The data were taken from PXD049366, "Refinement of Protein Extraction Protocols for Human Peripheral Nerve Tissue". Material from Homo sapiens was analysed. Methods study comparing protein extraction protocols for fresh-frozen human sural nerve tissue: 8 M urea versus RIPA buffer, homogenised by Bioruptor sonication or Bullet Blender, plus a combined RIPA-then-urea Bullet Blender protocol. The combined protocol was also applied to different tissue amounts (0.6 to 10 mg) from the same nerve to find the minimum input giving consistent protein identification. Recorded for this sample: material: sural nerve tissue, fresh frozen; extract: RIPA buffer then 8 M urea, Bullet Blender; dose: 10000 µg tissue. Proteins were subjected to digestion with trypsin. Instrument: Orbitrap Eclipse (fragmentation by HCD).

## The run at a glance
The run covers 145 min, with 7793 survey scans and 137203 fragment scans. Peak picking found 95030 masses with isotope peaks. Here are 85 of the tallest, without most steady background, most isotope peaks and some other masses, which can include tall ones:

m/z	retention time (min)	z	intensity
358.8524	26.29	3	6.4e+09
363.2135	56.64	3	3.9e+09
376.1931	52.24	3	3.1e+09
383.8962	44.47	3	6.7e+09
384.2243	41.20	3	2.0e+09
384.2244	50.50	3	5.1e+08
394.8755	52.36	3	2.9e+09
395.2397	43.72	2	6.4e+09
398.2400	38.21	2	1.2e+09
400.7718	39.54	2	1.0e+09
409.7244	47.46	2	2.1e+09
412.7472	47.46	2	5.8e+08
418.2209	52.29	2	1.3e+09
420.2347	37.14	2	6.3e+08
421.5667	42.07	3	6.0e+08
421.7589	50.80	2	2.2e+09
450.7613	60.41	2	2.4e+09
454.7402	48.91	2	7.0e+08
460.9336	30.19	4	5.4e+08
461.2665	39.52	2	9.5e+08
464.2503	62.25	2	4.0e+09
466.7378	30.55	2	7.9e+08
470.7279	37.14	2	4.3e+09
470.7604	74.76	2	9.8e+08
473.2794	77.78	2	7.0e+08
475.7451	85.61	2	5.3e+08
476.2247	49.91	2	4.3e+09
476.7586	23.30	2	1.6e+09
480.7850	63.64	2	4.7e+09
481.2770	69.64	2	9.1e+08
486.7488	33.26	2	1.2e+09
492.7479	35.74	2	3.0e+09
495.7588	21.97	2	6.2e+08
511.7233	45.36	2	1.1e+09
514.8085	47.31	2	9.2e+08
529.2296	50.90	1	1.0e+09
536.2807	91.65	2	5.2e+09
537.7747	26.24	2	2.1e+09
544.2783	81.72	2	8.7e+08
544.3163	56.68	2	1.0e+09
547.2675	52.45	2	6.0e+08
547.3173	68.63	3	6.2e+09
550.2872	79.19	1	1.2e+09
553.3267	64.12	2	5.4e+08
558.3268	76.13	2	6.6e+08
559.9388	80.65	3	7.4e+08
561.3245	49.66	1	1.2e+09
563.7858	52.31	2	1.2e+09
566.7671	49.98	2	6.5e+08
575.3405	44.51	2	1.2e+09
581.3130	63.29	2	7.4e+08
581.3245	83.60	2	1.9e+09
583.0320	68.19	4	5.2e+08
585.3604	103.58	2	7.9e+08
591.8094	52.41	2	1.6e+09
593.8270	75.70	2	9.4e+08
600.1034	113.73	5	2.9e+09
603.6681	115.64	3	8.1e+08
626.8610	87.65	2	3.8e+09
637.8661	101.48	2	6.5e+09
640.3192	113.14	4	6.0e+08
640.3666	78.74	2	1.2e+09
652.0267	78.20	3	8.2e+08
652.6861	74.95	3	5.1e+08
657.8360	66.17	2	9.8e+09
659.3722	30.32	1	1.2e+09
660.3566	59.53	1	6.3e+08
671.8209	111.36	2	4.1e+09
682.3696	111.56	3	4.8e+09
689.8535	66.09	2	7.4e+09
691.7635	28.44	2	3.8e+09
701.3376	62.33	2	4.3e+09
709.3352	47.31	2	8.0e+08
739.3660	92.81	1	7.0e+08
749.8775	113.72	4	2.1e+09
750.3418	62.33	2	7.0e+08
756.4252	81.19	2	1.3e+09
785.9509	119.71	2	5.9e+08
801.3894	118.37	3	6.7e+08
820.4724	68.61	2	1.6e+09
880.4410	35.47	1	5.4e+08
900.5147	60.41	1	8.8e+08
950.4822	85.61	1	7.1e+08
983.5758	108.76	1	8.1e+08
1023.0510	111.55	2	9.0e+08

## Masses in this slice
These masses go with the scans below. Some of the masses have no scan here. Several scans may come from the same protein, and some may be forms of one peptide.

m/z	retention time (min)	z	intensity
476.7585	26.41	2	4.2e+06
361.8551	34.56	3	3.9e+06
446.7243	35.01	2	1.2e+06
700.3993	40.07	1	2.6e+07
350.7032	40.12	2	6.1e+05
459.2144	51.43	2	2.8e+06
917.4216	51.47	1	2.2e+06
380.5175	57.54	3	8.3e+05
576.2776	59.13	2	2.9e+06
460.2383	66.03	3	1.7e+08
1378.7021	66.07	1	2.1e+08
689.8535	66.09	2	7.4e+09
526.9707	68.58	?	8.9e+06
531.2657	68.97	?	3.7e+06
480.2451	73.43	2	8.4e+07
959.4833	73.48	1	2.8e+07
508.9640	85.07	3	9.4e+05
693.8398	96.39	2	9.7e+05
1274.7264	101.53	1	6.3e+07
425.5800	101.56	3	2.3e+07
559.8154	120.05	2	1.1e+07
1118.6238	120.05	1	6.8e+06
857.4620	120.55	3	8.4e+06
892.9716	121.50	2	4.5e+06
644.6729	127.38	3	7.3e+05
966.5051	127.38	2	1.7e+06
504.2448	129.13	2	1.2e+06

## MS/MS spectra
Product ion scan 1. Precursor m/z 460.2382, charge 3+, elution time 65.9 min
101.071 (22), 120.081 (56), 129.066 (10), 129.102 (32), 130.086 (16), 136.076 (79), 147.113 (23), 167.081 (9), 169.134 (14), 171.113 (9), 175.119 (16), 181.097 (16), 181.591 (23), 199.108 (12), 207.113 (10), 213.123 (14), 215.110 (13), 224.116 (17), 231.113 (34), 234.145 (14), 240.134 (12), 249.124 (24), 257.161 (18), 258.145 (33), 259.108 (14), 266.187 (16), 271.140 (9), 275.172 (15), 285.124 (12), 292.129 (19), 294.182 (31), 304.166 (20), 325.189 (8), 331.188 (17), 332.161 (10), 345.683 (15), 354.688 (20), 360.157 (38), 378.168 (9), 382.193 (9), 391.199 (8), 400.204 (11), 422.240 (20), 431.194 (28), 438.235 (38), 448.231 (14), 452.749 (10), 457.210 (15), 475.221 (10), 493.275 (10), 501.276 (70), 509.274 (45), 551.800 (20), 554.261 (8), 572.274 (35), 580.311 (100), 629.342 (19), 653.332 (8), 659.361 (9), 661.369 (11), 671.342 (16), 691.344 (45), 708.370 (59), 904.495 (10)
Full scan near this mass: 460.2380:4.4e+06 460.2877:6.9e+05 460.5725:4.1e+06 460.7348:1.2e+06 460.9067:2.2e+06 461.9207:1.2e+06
Labelled peaks:
m/z 147.113: y(1) +K
m/z 275.172: y(2) +Q
m/z 438.235: y(3) +Y
m/z 509.274: y(4) +A
m/z 580.311: y(5) +A
m/z 708.370: y(6) +Q
m/z 354.688: y(6)²⁺
m/z 904.495: y(8) +PV
m/z 452.749: y(8)²⁺
m/z 501.276: y(9)²⁺ +P
m/z 551.800: y(10)²⁺ +T
m/z 378.168: b(3) +EFT
m/z 475.221: b(4) +P
m/z 572.274: b(5) +P
m/z 671.342: b(6) +V
m/z 129.102: y(1)-H2O
m/z 130.086: y(1)-NH3
m/z 257.161: y(2)-H2O
m/z 258.145: y(2)-NH3
m/z 691.344: y(6)-NH3
m/z 259.108: b(2)-H2O
m/z 360.157: b(3)-H2O
m/z 457.210: b(4)-H2O
m/z 554.261: b(5)-H2O
m/z 653.332: b(6)-H2O
m/z 249.124: a(2)
m/z 171.113: int TP-CO
m/z 181.097: int TP-H2O
m/z 199.108: int TP
m/z 271.140: int QAA
m/z 292.129: int YQ
m/z 294.182: int PPV
m/z 325.189: int PVQ
m/z 422.240: int PPVQ
m/z 493.275: int PPVQA
m/z 101.071: Imm-Q
m/z 120.081: Imm-F
m/z 136.076: Imm-Y
First choice: EFTPPVQAAYQK
Confidence: secure

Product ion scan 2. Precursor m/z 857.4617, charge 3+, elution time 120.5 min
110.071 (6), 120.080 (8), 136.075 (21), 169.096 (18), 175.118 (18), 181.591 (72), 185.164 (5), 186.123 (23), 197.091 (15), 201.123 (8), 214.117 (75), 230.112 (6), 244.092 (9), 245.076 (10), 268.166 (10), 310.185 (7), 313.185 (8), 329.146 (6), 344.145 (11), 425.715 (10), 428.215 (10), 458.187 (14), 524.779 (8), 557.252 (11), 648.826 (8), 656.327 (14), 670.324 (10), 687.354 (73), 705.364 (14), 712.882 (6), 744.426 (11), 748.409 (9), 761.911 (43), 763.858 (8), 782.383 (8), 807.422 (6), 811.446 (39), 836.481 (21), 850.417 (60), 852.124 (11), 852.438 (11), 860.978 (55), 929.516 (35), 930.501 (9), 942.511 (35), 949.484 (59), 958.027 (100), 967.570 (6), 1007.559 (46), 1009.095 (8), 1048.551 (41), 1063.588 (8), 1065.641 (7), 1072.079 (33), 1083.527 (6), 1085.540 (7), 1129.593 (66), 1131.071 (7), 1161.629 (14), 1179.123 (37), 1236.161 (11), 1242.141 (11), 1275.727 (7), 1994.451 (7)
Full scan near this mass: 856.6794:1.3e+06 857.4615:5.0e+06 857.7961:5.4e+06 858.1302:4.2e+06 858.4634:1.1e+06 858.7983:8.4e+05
Labelled peaks:
m/z 175.118: y(1) +R
m/z 687.354: y(5)
m/z 850.417: y(6) +Y
m/z 425.715: y(6)²⁺
m/z 949.484: y(7) +V
m/z 1048.551: y(8) +V
m/z 524.779: y(8)²⁺
m/z 1161.629: y(9) +L
m/z 744.426: y(12)²⁺ +GRL
m/z 836.481: y(14)²⁺ +AL
m/z 929.516: y(16)²⁺ +GE
m/z 958.027: y(17)²⁺ +G
m/z 1007.559: y(18)²⁺ +V
m/z 1072.079: y(19)²⁺ +E
m/z 1129.593: y(20)²⁺ +D
m/z 1179.123: y(21)²⁺ +V
m/z 214.117: b(2) +VN
m/z 313.185: b(3) +V
m/z 428.215: b(4) +D
m/z 557.252: b(5) +E
m/z 656.327: b(6) +V
m/z 1083.527: b(11)
m/z 648.826: b(13)²⁺ +GR
m/z 705.364: b(14)²⁺ +L
m/z 761.911: b(15)²⁺ +L
m/z 811.446: b(16)²⁺ +V
m/z 860.978: b(17)²⁺ +V
m/z 942.511: b(18)²⁺ +Y
m/z 670.324: y(5)-NH3
m/z 197.091: b(2)-NH3
m/z 186.123: a(2)
m/z 230.112: int TQ
m/z 244.092: int GGE
m/z 245.076: int DE
m/z 329.146: int NVD
m/z 344.145: int VDE
m/z 458.187: int NVDE
m/z 136.075: Imm-Y
First choice: VNVDEVGGEALGRLLVVYPWTQR
Confidence: secure

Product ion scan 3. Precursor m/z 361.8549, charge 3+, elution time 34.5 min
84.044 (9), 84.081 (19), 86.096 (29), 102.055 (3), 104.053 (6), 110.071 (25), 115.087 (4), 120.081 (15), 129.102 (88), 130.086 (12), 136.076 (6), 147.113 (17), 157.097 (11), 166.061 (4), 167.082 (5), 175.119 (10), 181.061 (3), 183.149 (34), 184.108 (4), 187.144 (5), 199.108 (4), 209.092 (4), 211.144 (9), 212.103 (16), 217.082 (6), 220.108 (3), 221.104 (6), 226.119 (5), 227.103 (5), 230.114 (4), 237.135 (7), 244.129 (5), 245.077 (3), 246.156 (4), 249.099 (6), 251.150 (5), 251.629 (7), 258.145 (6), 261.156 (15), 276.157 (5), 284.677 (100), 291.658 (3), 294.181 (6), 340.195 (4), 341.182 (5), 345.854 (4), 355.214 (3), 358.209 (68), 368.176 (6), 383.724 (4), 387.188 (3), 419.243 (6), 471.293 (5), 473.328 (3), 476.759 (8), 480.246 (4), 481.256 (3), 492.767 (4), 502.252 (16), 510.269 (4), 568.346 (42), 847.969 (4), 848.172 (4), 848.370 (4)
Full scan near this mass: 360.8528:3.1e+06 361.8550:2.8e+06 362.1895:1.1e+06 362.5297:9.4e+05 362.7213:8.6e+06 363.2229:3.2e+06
Labelled peaks:
m/z 147.113: y(1) +K
m/z 276.157: y(2) +E
m/z 502.252: y(4) +PE
m/z 251.629: y(4)²⁺
m/z 476.759: y(8)²⁺
m/z 368.176: b(3) +MVH
m/z 481.256: b(4) +L
m/z 291.658: b(5)²⁺ +T
m/z 129.102: y(1)-H2O
m/z 130.086: y(1)-NH3
m/z 258.145: y(2)-H2O
m/z 387.188: y(3)-H2O
m/z 84.044: Imm-E-H2O
m/z 84.081: Imm-K-NH3
m/z 86.096: Imm-L/I
m/z 102.055: Imm-E
m/z 104.053: Imm-M
m/z 110.071: Imm-H
First choice: MVHLTPEEK
Confidence: secure

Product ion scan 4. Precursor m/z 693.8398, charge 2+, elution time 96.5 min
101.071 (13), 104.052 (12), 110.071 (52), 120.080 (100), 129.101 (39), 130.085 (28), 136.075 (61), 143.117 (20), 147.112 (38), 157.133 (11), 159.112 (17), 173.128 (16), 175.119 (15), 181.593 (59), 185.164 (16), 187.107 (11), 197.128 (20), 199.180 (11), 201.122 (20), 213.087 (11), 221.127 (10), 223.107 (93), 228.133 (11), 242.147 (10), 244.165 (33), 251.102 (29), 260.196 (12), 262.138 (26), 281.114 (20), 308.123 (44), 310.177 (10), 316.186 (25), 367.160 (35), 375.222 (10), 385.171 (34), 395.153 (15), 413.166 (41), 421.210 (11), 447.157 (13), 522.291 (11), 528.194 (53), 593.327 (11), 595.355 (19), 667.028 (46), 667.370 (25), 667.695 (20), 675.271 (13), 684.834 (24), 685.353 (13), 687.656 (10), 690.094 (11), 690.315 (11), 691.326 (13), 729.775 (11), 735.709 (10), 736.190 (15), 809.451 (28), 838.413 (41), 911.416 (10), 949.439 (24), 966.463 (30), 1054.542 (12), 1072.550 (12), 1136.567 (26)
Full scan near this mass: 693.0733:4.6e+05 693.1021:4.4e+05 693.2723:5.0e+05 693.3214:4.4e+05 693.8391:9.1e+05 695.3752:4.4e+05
Labelled peaks:
m/z 147.112: y(1) +K
m/z 262.138: y(2) +D
m/z 375.222: y(3) +L
m/z 522.291: y(4) +F
m/z 593.327: y(5) +A
m/z 838.413: y(8) +GGM
m/z 966.463: y(9) +Q
m/z 1136.567: y(11) +GL
m/z 251.102: b(2) +SY
m/z 308.123: b(3) +G
m/z 421.210: b(4) +L
m/z 129.101: y(1)-H2O
m/z 130.085: y(1)-NH3
m/z 949.439: y(9)-NH3
m/z 223.107: a(2)
m/z 684.834: parent-H2O²⁺
m/z 101.071: Imm-Q
m/z 104.052: Imm-M
m/z 120.080: Imm-F
m/z 136.075: Imm-Y
First choice: SYGLQGGMAFLDK
Confidence: secure

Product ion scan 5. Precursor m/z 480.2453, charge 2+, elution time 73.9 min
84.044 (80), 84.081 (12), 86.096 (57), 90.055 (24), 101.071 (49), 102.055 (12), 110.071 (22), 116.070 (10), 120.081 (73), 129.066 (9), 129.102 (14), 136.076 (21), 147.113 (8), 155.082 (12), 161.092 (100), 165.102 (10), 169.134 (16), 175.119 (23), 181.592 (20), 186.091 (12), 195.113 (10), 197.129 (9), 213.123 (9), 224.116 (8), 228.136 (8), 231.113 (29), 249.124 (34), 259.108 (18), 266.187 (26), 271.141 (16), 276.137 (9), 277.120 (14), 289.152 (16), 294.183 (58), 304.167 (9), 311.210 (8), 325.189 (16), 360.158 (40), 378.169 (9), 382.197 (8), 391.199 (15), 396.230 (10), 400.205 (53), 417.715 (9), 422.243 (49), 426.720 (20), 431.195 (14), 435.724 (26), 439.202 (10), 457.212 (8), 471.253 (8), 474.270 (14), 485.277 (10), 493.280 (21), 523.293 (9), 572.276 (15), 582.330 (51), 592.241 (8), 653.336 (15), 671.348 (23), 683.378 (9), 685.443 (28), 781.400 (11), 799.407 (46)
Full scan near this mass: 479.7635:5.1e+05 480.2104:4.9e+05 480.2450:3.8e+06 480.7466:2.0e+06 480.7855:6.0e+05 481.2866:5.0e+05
Relative to scan 1, the neutral mass is about 419.22 Da lighter. Shared peaks include scan 1's b(3), b(5) and b(6). Moved by the same mass: scan 1's y(4) to 90.055 (y(1) here), y(5) to 161.092 (y(2) here), y(6) to 289.152 (y(3) here), y(8) to 485.277 (y(5) here).
Labelled peaks:
m/z 90.055: y(1) +A
m/z 161.092: y(2) +A
m/z 289.152: y(3) +Q
m/z 485.277: y(5) +PV
m/z 582.330: y(6) +P
m/z 683.378: y(7) +T
m/z 277.120: b(2) +EF
m/z 378.169: b(3) +T
m/z 572.276: b(5) +PP
m/z 671.348: b(6) +V
m/z 799.407: b(7) +Q
m/z 271.141: y(3)-H2O
m/z 259.108: b(2)-H2O
m/z 360.158: b(3)-H2O
m/z 457.212: b(4)-H2O
m/z 653.336: b(6)-H2O
m/z 781.400: b(7)-H2O
m/z 102.055: a(1)
m/z 249.124: a(2)
m/z 294.183: int PPV
m/z 325.189: int PVQ
m/z 396.230: int PVQA
m/z 422.243: int PPVQ
m/z 493.280: int PPVQA
m/z 84.044: Imm-E-H2O
m/z 101.071: Imm-Q
m/z 120.081: Imm-F
First choice: EFTPPVQAA
Confidence: secure

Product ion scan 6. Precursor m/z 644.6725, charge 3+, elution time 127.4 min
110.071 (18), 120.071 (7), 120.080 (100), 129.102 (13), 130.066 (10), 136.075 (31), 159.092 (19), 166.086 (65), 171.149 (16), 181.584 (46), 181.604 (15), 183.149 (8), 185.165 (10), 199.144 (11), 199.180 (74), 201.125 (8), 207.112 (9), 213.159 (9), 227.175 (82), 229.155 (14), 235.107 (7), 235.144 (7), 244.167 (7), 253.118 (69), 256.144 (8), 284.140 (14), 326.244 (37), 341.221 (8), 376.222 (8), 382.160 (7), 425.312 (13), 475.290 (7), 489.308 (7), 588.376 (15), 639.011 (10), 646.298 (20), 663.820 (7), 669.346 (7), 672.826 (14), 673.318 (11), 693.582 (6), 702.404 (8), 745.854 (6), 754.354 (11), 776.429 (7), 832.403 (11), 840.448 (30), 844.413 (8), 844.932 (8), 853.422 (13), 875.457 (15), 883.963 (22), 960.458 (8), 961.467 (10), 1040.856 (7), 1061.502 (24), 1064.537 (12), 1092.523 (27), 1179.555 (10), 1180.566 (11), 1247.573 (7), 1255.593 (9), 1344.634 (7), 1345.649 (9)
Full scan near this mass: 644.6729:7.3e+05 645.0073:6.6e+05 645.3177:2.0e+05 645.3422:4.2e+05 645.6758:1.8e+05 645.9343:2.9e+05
Labelled peaks:
m/z 166.086: y(1) +F
m/z 253.118: y(2) +S
m/z 382.160: y(3) +E
m/z 832.403: y(6) +RFF
m/z 960.458: y(7) +Q
m/z 1061.502: y(8) +T
m/z 1247.573: y(9) +W
m/z 1344.634: y(10) +P
m/z 672.826: y(10)²⁺
m/z 754.354: y(11)²⁺ +Y
m/z 853.422: y(13)²⁺ +VV
m/z 227.175: b(2) +LL
m/z 326.244: b(3) +V
m/z 425.312: b(4) +V
m/z 588.376: b(5) +Y
m/z 702.404: b(11)²⁺
m/z 840.448: b(13)²⁺ +FE
m/z 883.963: b(14)²⁺ +S
m/z 235.107: y(2)-H2O
m/z 663.820: y(10)-H2O²⁺
m/z 844.413: y(13)-H2O²⁺
m/z 875.457: b(14)-NH3²⁺
m/z 199.180: a(2)
m/z 171.149: int VV-CO
m/z 185.165: int LV-CO
m/z 199.144: int VV
m/z 213.159: int LV
m/z 256.144: int PW-CO
m/z 284.140: int PW
m/z 475.290: int LVVY
m/z 669.346: int PWTQR
m/z 120.080: Imm-F
m/z 136.075: Imm-Y
m/z 159.092: Imm-W
First choice: LLVVYPWTQRFFESF
Confidence: secure

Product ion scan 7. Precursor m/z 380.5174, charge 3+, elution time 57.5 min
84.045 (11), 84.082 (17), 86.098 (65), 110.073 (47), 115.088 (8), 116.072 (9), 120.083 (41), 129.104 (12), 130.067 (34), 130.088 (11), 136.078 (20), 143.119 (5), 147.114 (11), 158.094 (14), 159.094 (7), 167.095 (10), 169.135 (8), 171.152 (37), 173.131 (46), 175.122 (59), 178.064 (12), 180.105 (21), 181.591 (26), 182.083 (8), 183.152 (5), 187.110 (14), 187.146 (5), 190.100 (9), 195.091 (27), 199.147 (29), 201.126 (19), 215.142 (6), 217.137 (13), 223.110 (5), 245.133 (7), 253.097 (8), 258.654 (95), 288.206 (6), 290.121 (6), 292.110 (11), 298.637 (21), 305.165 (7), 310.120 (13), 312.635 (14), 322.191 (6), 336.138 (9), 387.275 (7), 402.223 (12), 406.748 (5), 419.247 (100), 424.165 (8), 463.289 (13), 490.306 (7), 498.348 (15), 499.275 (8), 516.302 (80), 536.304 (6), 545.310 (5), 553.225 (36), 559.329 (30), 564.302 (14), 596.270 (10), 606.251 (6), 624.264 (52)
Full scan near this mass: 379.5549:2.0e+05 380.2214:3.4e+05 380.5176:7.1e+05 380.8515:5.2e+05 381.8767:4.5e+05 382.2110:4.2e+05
Labelled peaks:
m/z 175.122: y(1) +R
m/z 322.191: y(2) +F
m/z 419.247: y(3) +P
m/z 516.302: y(4) +P
m/z 258.654: y(4)²⁺
m/z 195.091: b(2) +GH
m/z 310.120: b(3) +D
m/z 553.225: b(5) +WG
m/z 624.264: b(6) +A
m/z 312.635: b(6)²⁺
m/z 158.094: y(1)-NH3
m/z 305.165: y(2)-NH3
m/z 402.223: y(3)-NH3
m/z 499.275: y(4)-NH3
m/z 292.110: b(3)-H2O
m/z 606.251: b(6)-H2O
m/z 167.095: a(2)
m/z 596.270: a(6)
m/z 217.137: int PF-CO
m/z 245.133: int PF
m/z 253.097: int HD
m/z 110.073: Imm-H
m/z 120.083: Imm-F
m/z 159.094: Imm-W
First choice: GHDWGAPPFR
Confidence: secure

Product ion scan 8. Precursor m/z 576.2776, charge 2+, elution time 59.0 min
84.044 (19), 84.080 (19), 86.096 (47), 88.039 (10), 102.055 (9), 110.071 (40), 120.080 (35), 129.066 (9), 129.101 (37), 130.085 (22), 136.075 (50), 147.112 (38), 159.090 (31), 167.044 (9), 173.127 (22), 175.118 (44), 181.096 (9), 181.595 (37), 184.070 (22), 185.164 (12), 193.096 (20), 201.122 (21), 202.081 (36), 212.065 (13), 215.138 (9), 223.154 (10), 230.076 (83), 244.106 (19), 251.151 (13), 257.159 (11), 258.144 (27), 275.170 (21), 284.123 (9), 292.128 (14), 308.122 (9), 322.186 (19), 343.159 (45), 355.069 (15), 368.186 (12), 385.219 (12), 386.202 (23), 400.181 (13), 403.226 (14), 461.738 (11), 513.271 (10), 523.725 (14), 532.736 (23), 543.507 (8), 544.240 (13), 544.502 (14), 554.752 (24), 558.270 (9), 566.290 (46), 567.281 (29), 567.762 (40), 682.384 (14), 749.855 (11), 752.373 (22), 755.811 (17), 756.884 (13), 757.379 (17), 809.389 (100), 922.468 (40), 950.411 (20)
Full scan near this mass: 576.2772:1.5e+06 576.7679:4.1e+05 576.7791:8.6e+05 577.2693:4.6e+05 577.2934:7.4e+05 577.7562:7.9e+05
Labelled peaks:
m/z 147.112: y(1) +K
m/z 275.170: y(2) +Q
m/z 403.226: y(3) +Q
m/z 566.290: y(4) +Y
m/z 752.373: y(5) +W
m/z 809.389: y(6) +G
m/z 922.468: y(7) +L
m/z 461.738: y(7)²⁺
m/z 230.076: b(2) +ND
m/z 343.159: b(3) +L
m/z 400.181: b(4) +G
m/z 129.101: y(1)-H2O
m/z 130.085: y(1)-NH3
m/z 257.159: y(2)-H2O
m/z 258.144: y(2)-NH3
m/z 385.219: y(3)-H2O
m/z 386.202: y(3)-NH3
m/z 212.065: b(2)-H2O
m/z 202.081: a(2)
m/z 567.762: parent-NH3²⁺
m/z 244.106: int GW
m/z 292.128: int YQ
m/z 84.044: Imm-Q-NH3
m/z 84.080: Imm-K-NH3
m/z 86.096: Imm-L/I
m/z 88.039: Imm-D
m/z 136.075: Imm-Y
m/z 159.090: Imm-W
First choice: NDLGWYQQK
Confidence: secure

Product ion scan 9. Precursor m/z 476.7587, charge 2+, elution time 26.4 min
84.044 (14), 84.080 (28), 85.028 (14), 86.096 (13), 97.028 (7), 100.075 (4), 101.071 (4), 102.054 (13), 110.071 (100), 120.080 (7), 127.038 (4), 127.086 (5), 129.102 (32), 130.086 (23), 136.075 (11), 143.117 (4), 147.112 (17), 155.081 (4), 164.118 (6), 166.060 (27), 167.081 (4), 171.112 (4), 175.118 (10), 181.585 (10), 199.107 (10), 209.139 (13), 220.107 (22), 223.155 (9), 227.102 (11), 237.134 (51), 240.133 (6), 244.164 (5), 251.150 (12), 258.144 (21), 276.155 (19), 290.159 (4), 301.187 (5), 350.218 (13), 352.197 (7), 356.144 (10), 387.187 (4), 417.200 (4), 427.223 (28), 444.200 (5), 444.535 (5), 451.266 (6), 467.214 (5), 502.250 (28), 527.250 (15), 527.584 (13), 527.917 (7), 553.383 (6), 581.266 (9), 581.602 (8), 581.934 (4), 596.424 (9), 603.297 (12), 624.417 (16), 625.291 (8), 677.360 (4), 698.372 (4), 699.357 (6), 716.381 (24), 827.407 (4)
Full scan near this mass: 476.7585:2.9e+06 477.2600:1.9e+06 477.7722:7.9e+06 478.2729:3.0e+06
Compared with scan 3, this peptide measures about 131.04 Da lighter. The peaks in common include that scan's y(1), y(2) and y(4). Shifted by that mass: scan 3's b(3) to 237.134 (b(2) here), b(4) to 350.218 (b(3) here).
Labelled peaks:
m/z 147.112: y(1) +K
m/z 276.155: y(2) +E
m/z 502.250: y(4) +PE
m/z 603.297: y(5) +T
m/z 716.381: y(6) +L
m/z 427.223: y(7)²⁺ +H
m/z 237.134: b(2) +VH
m/z 350.218: b(3) +L
m/z 451.266: b(4) +T
m/z 677.360: b(6) +PE
m/z 129.102: y(1)-H2O
m/z 130.086: y(1)-NH3
m/z 258.144: y(2)-H2O
m/z 387.187: y(3)-H2O
m/z 698.372: y(6)-H2O
m/z 699.357: y(6)-NH3
m/z 209.139: a(2)
m/z 171.112: int TP-CO
m/z 199.107: int TP
m/z 223.155: int HL-CO
m/z 227.102: int PE
m/z 251.150: int HL
m/z 352.197: int HLT
m/z 356.144: int PEE
m/z 84.044: Imm-E-H2O
m/z 84.080: Imm-K-NH3
m/z 86.096: Imm-L/I
m/z 102.054: Imm-E
m/z 110.071: Imm-H
First choice: VHLTPEEK
Confidence: secure

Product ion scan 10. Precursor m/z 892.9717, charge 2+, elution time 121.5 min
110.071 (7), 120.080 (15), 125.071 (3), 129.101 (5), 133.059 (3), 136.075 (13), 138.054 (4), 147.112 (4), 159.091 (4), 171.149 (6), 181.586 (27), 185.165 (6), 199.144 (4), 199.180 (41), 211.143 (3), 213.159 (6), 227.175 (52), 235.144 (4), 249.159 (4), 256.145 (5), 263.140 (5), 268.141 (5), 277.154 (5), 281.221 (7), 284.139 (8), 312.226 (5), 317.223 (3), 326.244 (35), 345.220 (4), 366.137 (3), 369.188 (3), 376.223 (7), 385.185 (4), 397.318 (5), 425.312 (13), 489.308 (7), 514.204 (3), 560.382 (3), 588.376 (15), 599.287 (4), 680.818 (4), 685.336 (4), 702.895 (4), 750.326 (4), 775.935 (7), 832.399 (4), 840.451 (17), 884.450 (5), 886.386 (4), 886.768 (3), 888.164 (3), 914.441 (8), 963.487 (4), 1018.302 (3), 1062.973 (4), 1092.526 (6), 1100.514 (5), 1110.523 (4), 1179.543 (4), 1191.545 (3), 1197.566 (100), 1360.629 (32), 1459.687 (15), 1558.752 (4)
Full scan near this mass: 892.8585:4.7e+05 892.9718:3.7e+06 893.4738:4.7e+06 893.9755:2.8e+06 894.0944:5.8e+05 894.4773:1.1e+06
Relative to scan 6, the neutral mass is about 147.07 Da lighter. Recurring here: that scan's b(2), b(3), b(4), b(5) and b(13)²⁺. Moved by the same mass, divided by the ion's charge: that scan's y(6) to 685.336 (y(5) here), y(8) to 914.441 (y(7) here), y(9) to 1100.514 (y(8) here), y(10) to 1197.566 (y(9) here), y(10)²⁺ to 599.287 (y(9)²⁺ here).
Labelled peaks:
m/z 685.336: y(5)
m/z 914.441: y(7) +TQ
m/z 1100.514: y(8) +W
m/z 1197.566: y(9) +P
m/z 599.287: y(9)²⁺
m/z 1360.629: y(10) +Y
m/z 680.818: y(10)²⁺
m/z 1459.687: y(11) +V
m/z 1558.752: y(12) +V
m/z 227.175: b(2) +LL
m/z 326.244: b(3) +V
m/z 425.312: b(4) +V
m/z 588.376: b(5) +Y
m/z 775.935: b(12)²⁺
m/z 840.451: b(13)²⁺ +E
m/z 199.180: a(2)
m/z 397.318: a(4)
m/z 560.382: a(5)
m/z 884.450: parent-NH3²⁺
m/z 171.149: int VV-CO
m/z 185.165: int LV-CO
m/z 199.144: int VV
m/z 213.159: int LV
m/z 235.144: int VY-CO
m/z 256.145: int PW-CO
m/z 263.140: int VY
m/z 284.139: int PW
m/z 312.226: int LVV
m/z 385.185: int PWT
m/z 120.080: Imm-F
m/z 136.075: Imm-Y
m/z 159.091: Imm-W
First choice: LLVVYPWTQRFFES
Confidence: secure

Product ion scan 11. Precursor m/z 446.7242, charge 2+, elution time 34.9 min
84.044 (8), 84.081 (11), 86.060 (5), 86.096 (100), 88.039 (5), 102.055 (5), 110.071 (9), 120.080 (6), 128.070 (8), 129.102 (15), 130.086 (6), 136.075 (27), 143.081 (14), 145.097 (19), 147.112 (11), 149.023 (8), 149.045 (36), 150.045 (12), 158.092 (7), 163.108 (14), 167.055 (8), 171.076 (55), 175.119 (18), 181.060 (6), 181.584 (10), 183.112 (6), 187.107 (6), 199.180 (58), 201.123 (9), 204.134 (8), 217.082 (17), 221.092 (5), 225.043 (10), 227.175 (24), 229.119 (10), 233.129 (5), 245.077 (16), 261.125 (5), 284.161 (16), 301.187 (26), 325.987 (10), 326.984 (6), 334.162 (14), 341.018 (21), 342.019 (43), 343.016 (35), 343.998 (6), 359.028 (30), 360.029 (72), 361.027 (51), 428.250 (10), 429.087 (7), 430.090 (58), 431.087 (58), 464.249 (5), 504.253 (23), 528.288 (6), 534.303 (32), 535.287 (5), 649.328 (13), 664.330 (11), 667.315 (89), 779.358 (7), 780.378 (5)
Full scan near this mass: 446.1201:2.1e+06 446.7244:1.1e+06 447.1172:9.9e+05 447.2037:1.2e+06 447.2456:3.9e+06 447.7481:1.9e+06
Labelled peaks:
m/z 147.112: y(1) +K
m/z 204.134: y(2) +G
m/z 301.187: y(3) +P
m/z 464.249: y(4) +Y
m/z 535.287: y(5) +A
m/z 664.330: y(6) +E
m/z 779.358: y(7) +D
m/z 229.119: b(2) +LD
m/z 129.102: y(1)-H2O
m/z 130.086: y(1)-NH3
m/z 187.107: y(2)-NH3
m/z 284.161: y(3)-NH3
m/z 201.123: a(2)
m/z 84.044: Imm-E-H2O
m/z 84.081: Imm-K-NH3
m/z 86.096: Imm-L/I
m/z 88.039: Imm-D
m/z 102.055: Imm-E
m/z 136.075: Imm-Y
First choice: LDEAYPGK
Confidence: secure

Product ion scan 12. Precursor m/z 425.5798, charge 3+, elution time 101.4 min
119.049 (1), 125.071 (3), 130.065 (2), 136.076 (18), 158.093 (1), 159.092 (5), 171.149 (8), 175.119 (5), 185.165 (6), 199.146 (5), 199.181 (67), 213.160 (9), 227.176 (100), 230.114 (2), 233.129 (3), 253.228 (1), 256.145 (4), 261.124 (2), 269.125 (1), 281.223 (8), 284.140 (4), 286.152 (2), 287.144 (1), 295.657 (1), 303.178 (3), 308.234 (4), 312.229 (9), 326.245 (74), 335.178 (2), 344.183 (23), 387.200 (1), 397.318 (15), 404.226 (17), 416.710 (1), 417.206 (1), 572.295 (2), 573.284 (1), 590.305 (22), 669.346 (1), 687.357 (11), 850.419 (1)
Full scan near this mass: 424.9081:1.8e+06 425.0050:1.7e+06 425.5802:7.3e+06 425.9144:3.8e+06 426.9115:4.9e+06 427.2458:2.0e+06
Against scan 10, this peptide measures about 510.21 Da lighter. Recurring here: scan 10's b(2) and b(3). Shifted by that mass, divided by the ion's charge: scan 10's y(5) to 175.119 (y(1) here), y(7) to 404.226 (y(3) here), y(8) to 590.305 (y(4) here), y(9) to 687.357 (y(5) here), y(9)²⁺ to 344.183 (y(5)²⁺ here).
Labelled peaks:
m/z 175.119: y(1) +R
m/z 303.178: y(2) +Q
m/z 404.226: y(3) +T
m/z 590.305: y(4) +W
m/z 295.657: y(4)²⁺
m/z 687.357: y(5) +P
m/z 344.183: y(5)²⁺
m/z 850.419: y(6) +Y
m/z 227.176: b(2) +LL
m/z 326.245: b(3) +V
m/z 158.093: y(1)-NH3
m/z 286.152: y(2)-NH3
m/z 387.200: y(3)-NH3
m/z 572.295: y(4)-H2O
m/z 573.284: y(4)-NH3
m/z 287.144: y(4)-NH3²⁺
m/z 669.346: y(5)-H2O
m/z 335.178: y(5)-H2O²⁺
m/z 416.710: y(6)-H2O²⁺
m/z 417.206: y(6)-NH3²⁺
m/z 308.234: b(3)-H2O
m/z 199.181: a(2)
m/z 171.149: int VV-CO
m/z 185.165: int LV-CO
m/z 199.146: int VV
m/z 213.160: int LV
m/z 230.114: int TQ
m/z 233.129: int YP-CO
m/z 256.145: int PW-CO
m/z 261.124: int YP
m/z 284.140: int PW
m/z 312.229: int LVV
m/z 136.076: Imm-Y
m/z 159.092: Imm-W
First choice: LLVVYPWTQR
Confidence: secure

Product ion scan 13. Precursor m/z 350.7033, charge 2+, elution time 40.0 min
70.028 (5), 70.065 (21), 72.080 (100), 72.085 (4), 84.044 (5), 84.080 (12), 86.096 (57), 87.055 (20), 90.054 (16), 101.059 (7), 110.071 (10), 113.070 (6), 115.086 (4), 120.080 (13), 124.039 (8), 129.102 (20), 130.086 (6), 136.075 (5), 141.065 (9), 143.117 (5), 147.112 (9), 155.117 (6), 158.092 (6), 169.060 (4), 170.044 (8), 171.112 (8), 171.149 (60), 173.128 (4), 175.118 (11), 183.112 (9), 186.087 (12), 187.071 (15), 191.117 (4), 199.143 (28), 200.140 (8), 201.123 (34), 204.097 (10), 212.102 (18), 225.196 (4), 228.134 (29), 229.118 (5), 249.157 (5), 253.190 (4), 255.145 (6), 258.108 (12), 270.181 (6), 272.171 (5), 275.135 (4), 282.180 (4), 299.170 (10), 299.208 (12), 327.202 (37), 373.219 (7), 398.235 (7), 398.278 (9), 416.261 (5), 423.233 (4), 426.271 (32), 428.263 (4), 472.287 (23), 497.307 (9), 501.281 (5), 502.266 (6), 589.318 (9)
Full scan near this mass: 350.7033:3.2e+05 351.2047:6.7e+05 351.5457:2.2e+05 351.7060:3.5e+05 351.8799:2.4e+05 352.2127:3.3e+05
Labelled peaks:
m/z 90.054: y(1) +A
m/z 204.097: y(2) +N
m/z 275.135: y(3) +A
m/z 502.266: y(6) +AGV
m/z 199.143: b(2) +VV
m/z 270.181: b(3) +A
m/z 327.202: b(4) +G
m/z 426.271: b(5) +V
m/z 497.307: b(6) +A
m/z 186.087: y(2)-H2O
m/z 187.071: y(2)-NH3
m/z 258.108: y(3)-NH3
m/z 171.149: a(2)
m/z 299.208: a(4)
m/z 398.278: a(5)
m/z 228.134: int VAG
m/z 299.170: int AGVA
m/z 72.080: Imm-V
m/z 87.055: Imm-N
First choice: VVAGVANA
Confidence: secure

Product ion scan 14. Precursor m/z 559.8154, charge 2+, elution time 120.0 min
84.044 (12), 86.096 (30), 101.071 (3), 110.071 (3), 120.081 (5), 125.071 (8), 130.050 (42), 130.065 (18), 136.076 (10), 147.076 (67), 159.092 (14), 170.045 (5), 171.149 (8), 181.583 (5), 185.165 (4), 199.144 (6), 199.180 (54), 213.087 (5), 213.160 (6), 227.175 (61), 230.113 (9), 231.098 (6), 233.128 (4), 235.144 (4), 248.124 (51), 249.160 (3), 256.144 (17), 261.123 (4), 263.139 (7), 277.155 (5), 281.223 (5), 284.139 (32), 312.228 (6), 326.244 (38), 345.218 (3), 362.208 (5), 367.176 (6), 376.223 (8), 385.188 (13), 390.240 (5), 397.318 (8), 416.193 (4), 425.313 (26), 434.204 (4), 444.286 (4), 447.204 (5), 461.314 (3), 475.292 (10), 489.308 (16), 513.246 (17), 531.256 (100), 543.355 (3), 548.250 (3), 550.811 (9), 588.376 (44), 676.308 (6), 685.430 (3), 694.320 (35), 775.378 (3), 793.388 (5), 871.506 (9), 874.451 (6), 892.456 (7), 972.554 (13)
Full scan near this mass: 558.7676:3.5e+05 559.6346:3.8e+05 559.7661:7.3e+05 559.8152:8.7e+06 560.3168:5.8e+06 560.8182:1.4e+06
Against scan 12, this peptide measures about 156.10 Da lighter. Shared peaks include scan 12's b(2) and b(3). Moved by the same mass: that scan's y(2) to 147.076 (y(1) here), y(3) to 248.124 (y(2) here), y(4) to 434.204 (y(3) here), y(5) to 531.256 (y(4) here), y(6) to 694.320 (y(5) here).
Labelled peaks:
m/z 147.076: y(1) +Q
m/z 248.124: y(2) +T
m/z 434.204: y(3) +W
m/z 531.256: y(4) +P
m/z 694.320: y(5) +Y
m/z 793.388: y(6) +V
m/z 892.456: y(7) +V
m/z 227.175: b(2) +LL
m/z 326.244: b(3) +V
m/z 425.313: b(4) +V
m/z 588.376: b(5) +Y
m/z 685.430: b(6) +P
m/z 871.506: b(7) +W
m/z 972.554: b(8) +T
m/z 130.050: y(1)-NH3
m/z 230.113: y(2)-H2O
m/z 231.098: y(2)-NH3
m/z 416.193: y(3)-H2O
m/z 513.246: y(4)-H2O
m/z 676.308: y(5)-H2O
m/z 775.378: y(6)-H2O
m/z 874.451: y(7)-H2O
m/z 199.180: a(2)
m/z 397.318: a(4)
m/z 550.811: parent-H2O²⁺
m/z 171.149: int VV-CO
m/z 185.165: int LV-CO
m/z 199.144: int VV
m/z 213.160: int LV
m/z 233.128: int YP-CO
m/z 235.144: int VY-CO
m/z 256.144: int PW-CO
m/z 261.123: int YP
m/z 263.139: int VY
m/z 284.139: int PW
m/z 312.228: int LVV
m/z 362.208: int VVY
m/z 367.176: int PWT-H2O
m/z 385.188: int PWT
m/z 447.204: int YPW
m/z 475.292: int LVVY
m/z 548.250: int YPWT
m/z 84.044: Imm-Q-NH3
m/z 86.096: Imm-L/I
m/z 101.071: Imm-Q
m/z 136.076: Imm-Y
m/z 159.092: Imm-W
First choice: LLVVYPWTQ
Confidence: secure

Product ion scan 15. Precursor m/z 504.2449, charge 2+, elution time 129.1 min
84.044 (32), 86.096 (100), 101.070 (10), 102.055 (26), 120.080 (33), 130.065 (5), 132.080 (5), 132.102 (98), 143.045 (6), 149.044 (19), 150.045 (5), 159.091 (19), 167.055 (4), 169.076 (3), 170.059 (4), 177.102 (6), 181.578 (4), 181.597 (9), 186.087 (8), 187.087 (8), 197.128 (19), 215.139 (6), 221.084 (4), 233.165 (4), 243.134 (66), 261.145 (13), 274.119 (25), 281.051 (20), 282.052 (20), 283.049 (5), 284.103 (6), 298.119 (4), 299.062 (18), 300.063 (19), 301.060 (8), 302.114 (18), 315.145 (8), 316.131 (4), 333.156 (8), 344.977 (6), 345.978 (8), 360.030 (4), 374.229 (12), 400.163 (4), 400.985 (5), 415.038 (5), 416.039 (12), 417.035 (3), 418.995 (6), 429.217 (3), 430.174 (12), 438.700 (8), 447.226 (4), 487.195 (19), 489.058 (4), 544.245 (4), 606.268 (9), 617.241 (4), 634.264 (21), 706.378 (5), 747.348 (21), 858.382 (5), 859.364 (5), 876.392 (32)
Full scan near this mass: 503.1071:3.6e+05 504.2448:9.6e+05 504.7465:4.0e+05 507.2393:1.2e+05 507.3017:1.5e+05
Labelled peaks:
m/z 132.102: y(1) +L
m/z 261.145: y(2) +E
m/z 374.229: y(3) +L
m/z 706.378: y(6) +QGF
m/z 302.114: b(2) +DW
m/z 430.174: b(3) +Q
m/z 487.195: b(4) +G
m/z 634.264: b(5) +F
m/z 747.348: b(6) +L
m/z 876.392: b(7) +E
m/z 243.134: y(2)-H2O
m/z 284.103: b(2)-H2O
m/z 617.241: b(5)-NH3
m/z 858.382: b(7)-H2O
m/z 859.364: b(7)-NH3
m/z 274.119: a(2)
m/z 606.268: a(5)
m/z 186.087: int QG
m/z 315.145: int WQ
m/z 333.156: int QGF
m/z 447.226: int GFLE
m/z 84.044: Imm-E-H2O
m/z 86.096: Imm-L/I
m/z 101.070: Imm-Q
m/z 102.055: Imm-E
m/z 120.080: Imm-F
m/z 159.091: Imm-W
First choice: DWQGFLEL
Confidence: secure

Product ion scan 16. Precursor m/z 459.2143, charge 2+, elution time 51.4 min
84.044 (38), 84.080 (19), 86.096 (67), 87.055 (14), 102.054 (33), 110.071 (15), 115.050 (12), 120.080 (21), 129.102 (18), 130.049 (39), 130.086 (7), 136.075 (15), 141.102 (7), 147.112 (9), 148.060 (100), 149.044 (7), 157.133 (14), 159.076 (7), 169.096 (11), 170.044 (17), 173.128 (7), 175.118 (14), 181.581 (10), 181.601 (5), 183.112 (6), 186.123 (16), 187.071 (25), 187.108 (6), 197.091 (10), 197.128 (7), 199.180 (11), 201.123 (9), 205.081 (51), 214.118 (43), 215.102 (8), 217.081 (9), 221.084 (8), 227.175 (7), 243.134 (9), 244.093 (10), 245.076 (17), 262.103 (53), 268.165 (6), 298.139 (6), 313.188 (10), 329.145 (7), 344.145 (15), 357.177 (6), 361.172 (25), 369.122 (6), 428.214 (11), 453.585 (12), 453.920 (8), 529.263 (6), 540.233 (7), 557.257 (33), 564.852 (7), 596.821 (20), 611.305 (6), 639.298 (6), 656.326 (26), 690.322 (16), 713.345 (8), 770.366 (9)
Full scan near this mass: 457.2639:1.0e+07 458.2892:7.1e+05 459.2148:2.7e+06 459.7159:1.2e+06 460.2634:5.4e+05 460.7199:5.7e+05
Compared with scan 2, the neutral mass is about 1652.95 Da lighter. Recurring here: that scan's b(2), b(3), b(4), b(5) and b(6).
Labelled peaks:
m/z 148.060: y(1) +E
m/z 205.081: y(2) +G
m/z 262.103: y(3) +G
m/z 361.172: y(4) +V
m/z 214.118: b(2) +VN
m/z 313.188: b(3) +V
m/z 428.214: b(4) +D
m/z 557.257: b(5) +E
m/z 656.326: b(6) +V
m/z 713.345: b(7) +G
m/z 770.366: b(8) +G
m/z 130.049: y(1)-H2O
m/z 187.071: y(2)-H2O
m/z 244.093: y(3)-H2O
m/z 197.091: b(2)-NH3
m/z 540.233: b(5)-NH3
m/z 639.298: b(6)-NH3
m/z 186.123: a(2)
m/z 529.263: a(5)
m/z 115.050: int GG
m/z 187.108: int VD-CO
m/z 215.102: int VD
m/z 217.081: int DE-CO
m/z 245.076: int DE
m/z 329.145: int NVD
m/z 344.145: int VDE
m/z 84.044: Imm-E-H2O
m/z 87.055: Imm-N
m/z 102.054: Imm-E
First choice: VNVDEVGGE
Confidence: secure

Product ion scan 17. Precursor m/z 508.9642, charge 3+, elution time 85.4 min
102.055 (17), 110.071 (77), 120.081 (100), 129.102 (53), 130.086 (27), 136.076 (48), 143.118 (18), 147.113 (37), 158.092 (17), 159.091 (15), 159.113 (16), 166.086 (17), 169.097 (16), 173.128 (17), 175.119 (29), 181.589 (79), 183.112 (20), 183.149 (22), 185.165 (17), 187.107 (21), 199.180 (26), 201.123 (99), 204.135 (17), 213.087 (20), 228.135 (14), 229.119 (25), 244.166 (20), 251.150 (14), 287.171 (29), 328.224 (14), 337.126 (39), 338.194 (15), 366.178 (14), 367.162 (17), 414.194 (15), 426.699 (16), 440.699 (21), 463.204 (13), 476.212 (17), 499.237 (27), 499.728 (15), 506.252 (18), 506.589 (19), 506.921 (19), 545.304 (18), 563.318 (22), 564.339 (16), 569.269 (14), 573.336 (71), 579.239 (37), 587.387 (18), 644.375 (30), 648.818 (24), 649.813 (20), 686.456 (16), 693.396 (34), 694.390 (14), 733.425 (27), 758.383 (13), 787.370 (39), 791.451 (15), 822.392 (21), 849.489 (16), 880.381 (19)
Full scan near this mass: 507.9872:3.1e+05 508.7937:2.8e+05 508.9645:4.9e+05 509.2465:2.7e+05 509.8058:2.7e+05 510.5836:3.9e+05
Labelled peaks:
m/z 328.224: y(3) +PLV
m/z 693.396: y(6) +EVH
m/z 849.489: y(8) +GV
m/z 563.318: b(5)
m/z 733.425: b(7) +LG
m/z 338.194: y(6)-H2O²⁺
m/z 545.304: b(5)-H2O
m/z 102.055: Imm-E
m/z 110.071: Imm-H
m/z 136.076: Imm-Y
First choice: KYVATLGVEVHPLV
Confidence: probable

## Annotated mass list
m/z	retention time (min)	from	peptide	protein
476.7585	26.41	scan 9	VHLTPEEK	HBB (or a close relative)
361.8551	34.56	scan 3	MVHLTPEEK	HBB (or a close relative)
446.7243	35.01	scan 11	LDEAYPGK	GSTO1
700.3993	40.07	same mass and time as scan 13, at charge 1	VVAGVANA	HBB (or a close relative)
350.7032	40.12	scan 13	VVAGVANA	HBB (or a close relative)
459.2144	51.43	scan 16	VNVDEVGGE	HBB (or a close relative)
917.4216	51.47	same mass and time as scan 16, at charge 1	VNVDEVGGE	HBB (or a close relative)
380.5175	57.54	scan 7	GHDWGAPPFR	SUSD2
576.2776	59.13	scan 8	NDLGWYQQK	IGKV1-17 (or a close relative)
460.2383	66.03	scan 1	EFTPPVQAAYQK	HBB (or a close relative)
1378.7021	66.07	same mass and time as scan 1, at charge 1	EFTPPVQAAYQK	HBB (or a close relative)
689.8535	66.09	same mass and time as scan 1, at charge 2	EFTPPVQAAYQK	HBB (or a close relative)
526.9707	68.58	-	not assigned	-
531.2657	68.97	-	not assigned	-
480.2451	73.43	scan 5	EFTPPVQAA	HBB (or a close relative)
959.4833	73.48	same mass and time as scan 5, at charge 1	EFTPPVQAA	HBB (or a close relative)
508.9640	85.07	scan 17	KYVATLGVEVHPLV	RAN
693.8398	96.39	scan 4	SYGLQGGMAFLDK	ATL3
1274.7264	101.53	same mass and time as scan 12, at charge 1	LLVVYPWTQR	HBB (or a close relative)
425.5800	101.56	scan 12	LLVVYPWTQR	HBB (or a close relative)
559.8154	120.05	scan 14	LLVVYPWTQ	HBB (or a close relative)
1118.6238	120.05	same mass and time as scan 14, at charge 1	LLVVYPWTQ	HBB (or a close relative)
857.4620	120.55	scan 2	VNVDEVGGEALGRLLVVYPWTQR	HBB (or a close relative)
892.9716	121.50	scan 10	LLVVYPWTQRFFES	HBB (or a close relative)
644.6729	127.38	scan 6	LLVVYPWTQRFFESF	HBB (or a close relative)
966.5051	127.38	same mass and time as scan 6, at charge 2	LLVVYPWTQRFFESF	HBB (or a close relative)
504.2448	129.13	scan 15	DWQGFLEL	GSTO1

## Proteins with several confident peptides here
- Scans 1, 2, 3, 5, 6, 9, 10, 12, 13, 14 and 16: 11 peptides of Hemoglobin subunit beta (HBB, P68871). These scans cover residues 1-9, 19-46 and 122-141 of its 147 residues. 7 of the peptides could also come from a close relative.
- Scans 11 and 15: 2 peptides of Glutathione S-transferase omega-1 (GSTO1, P78417). These scans cover residues 93-100 and 221-228 of its 241 residues.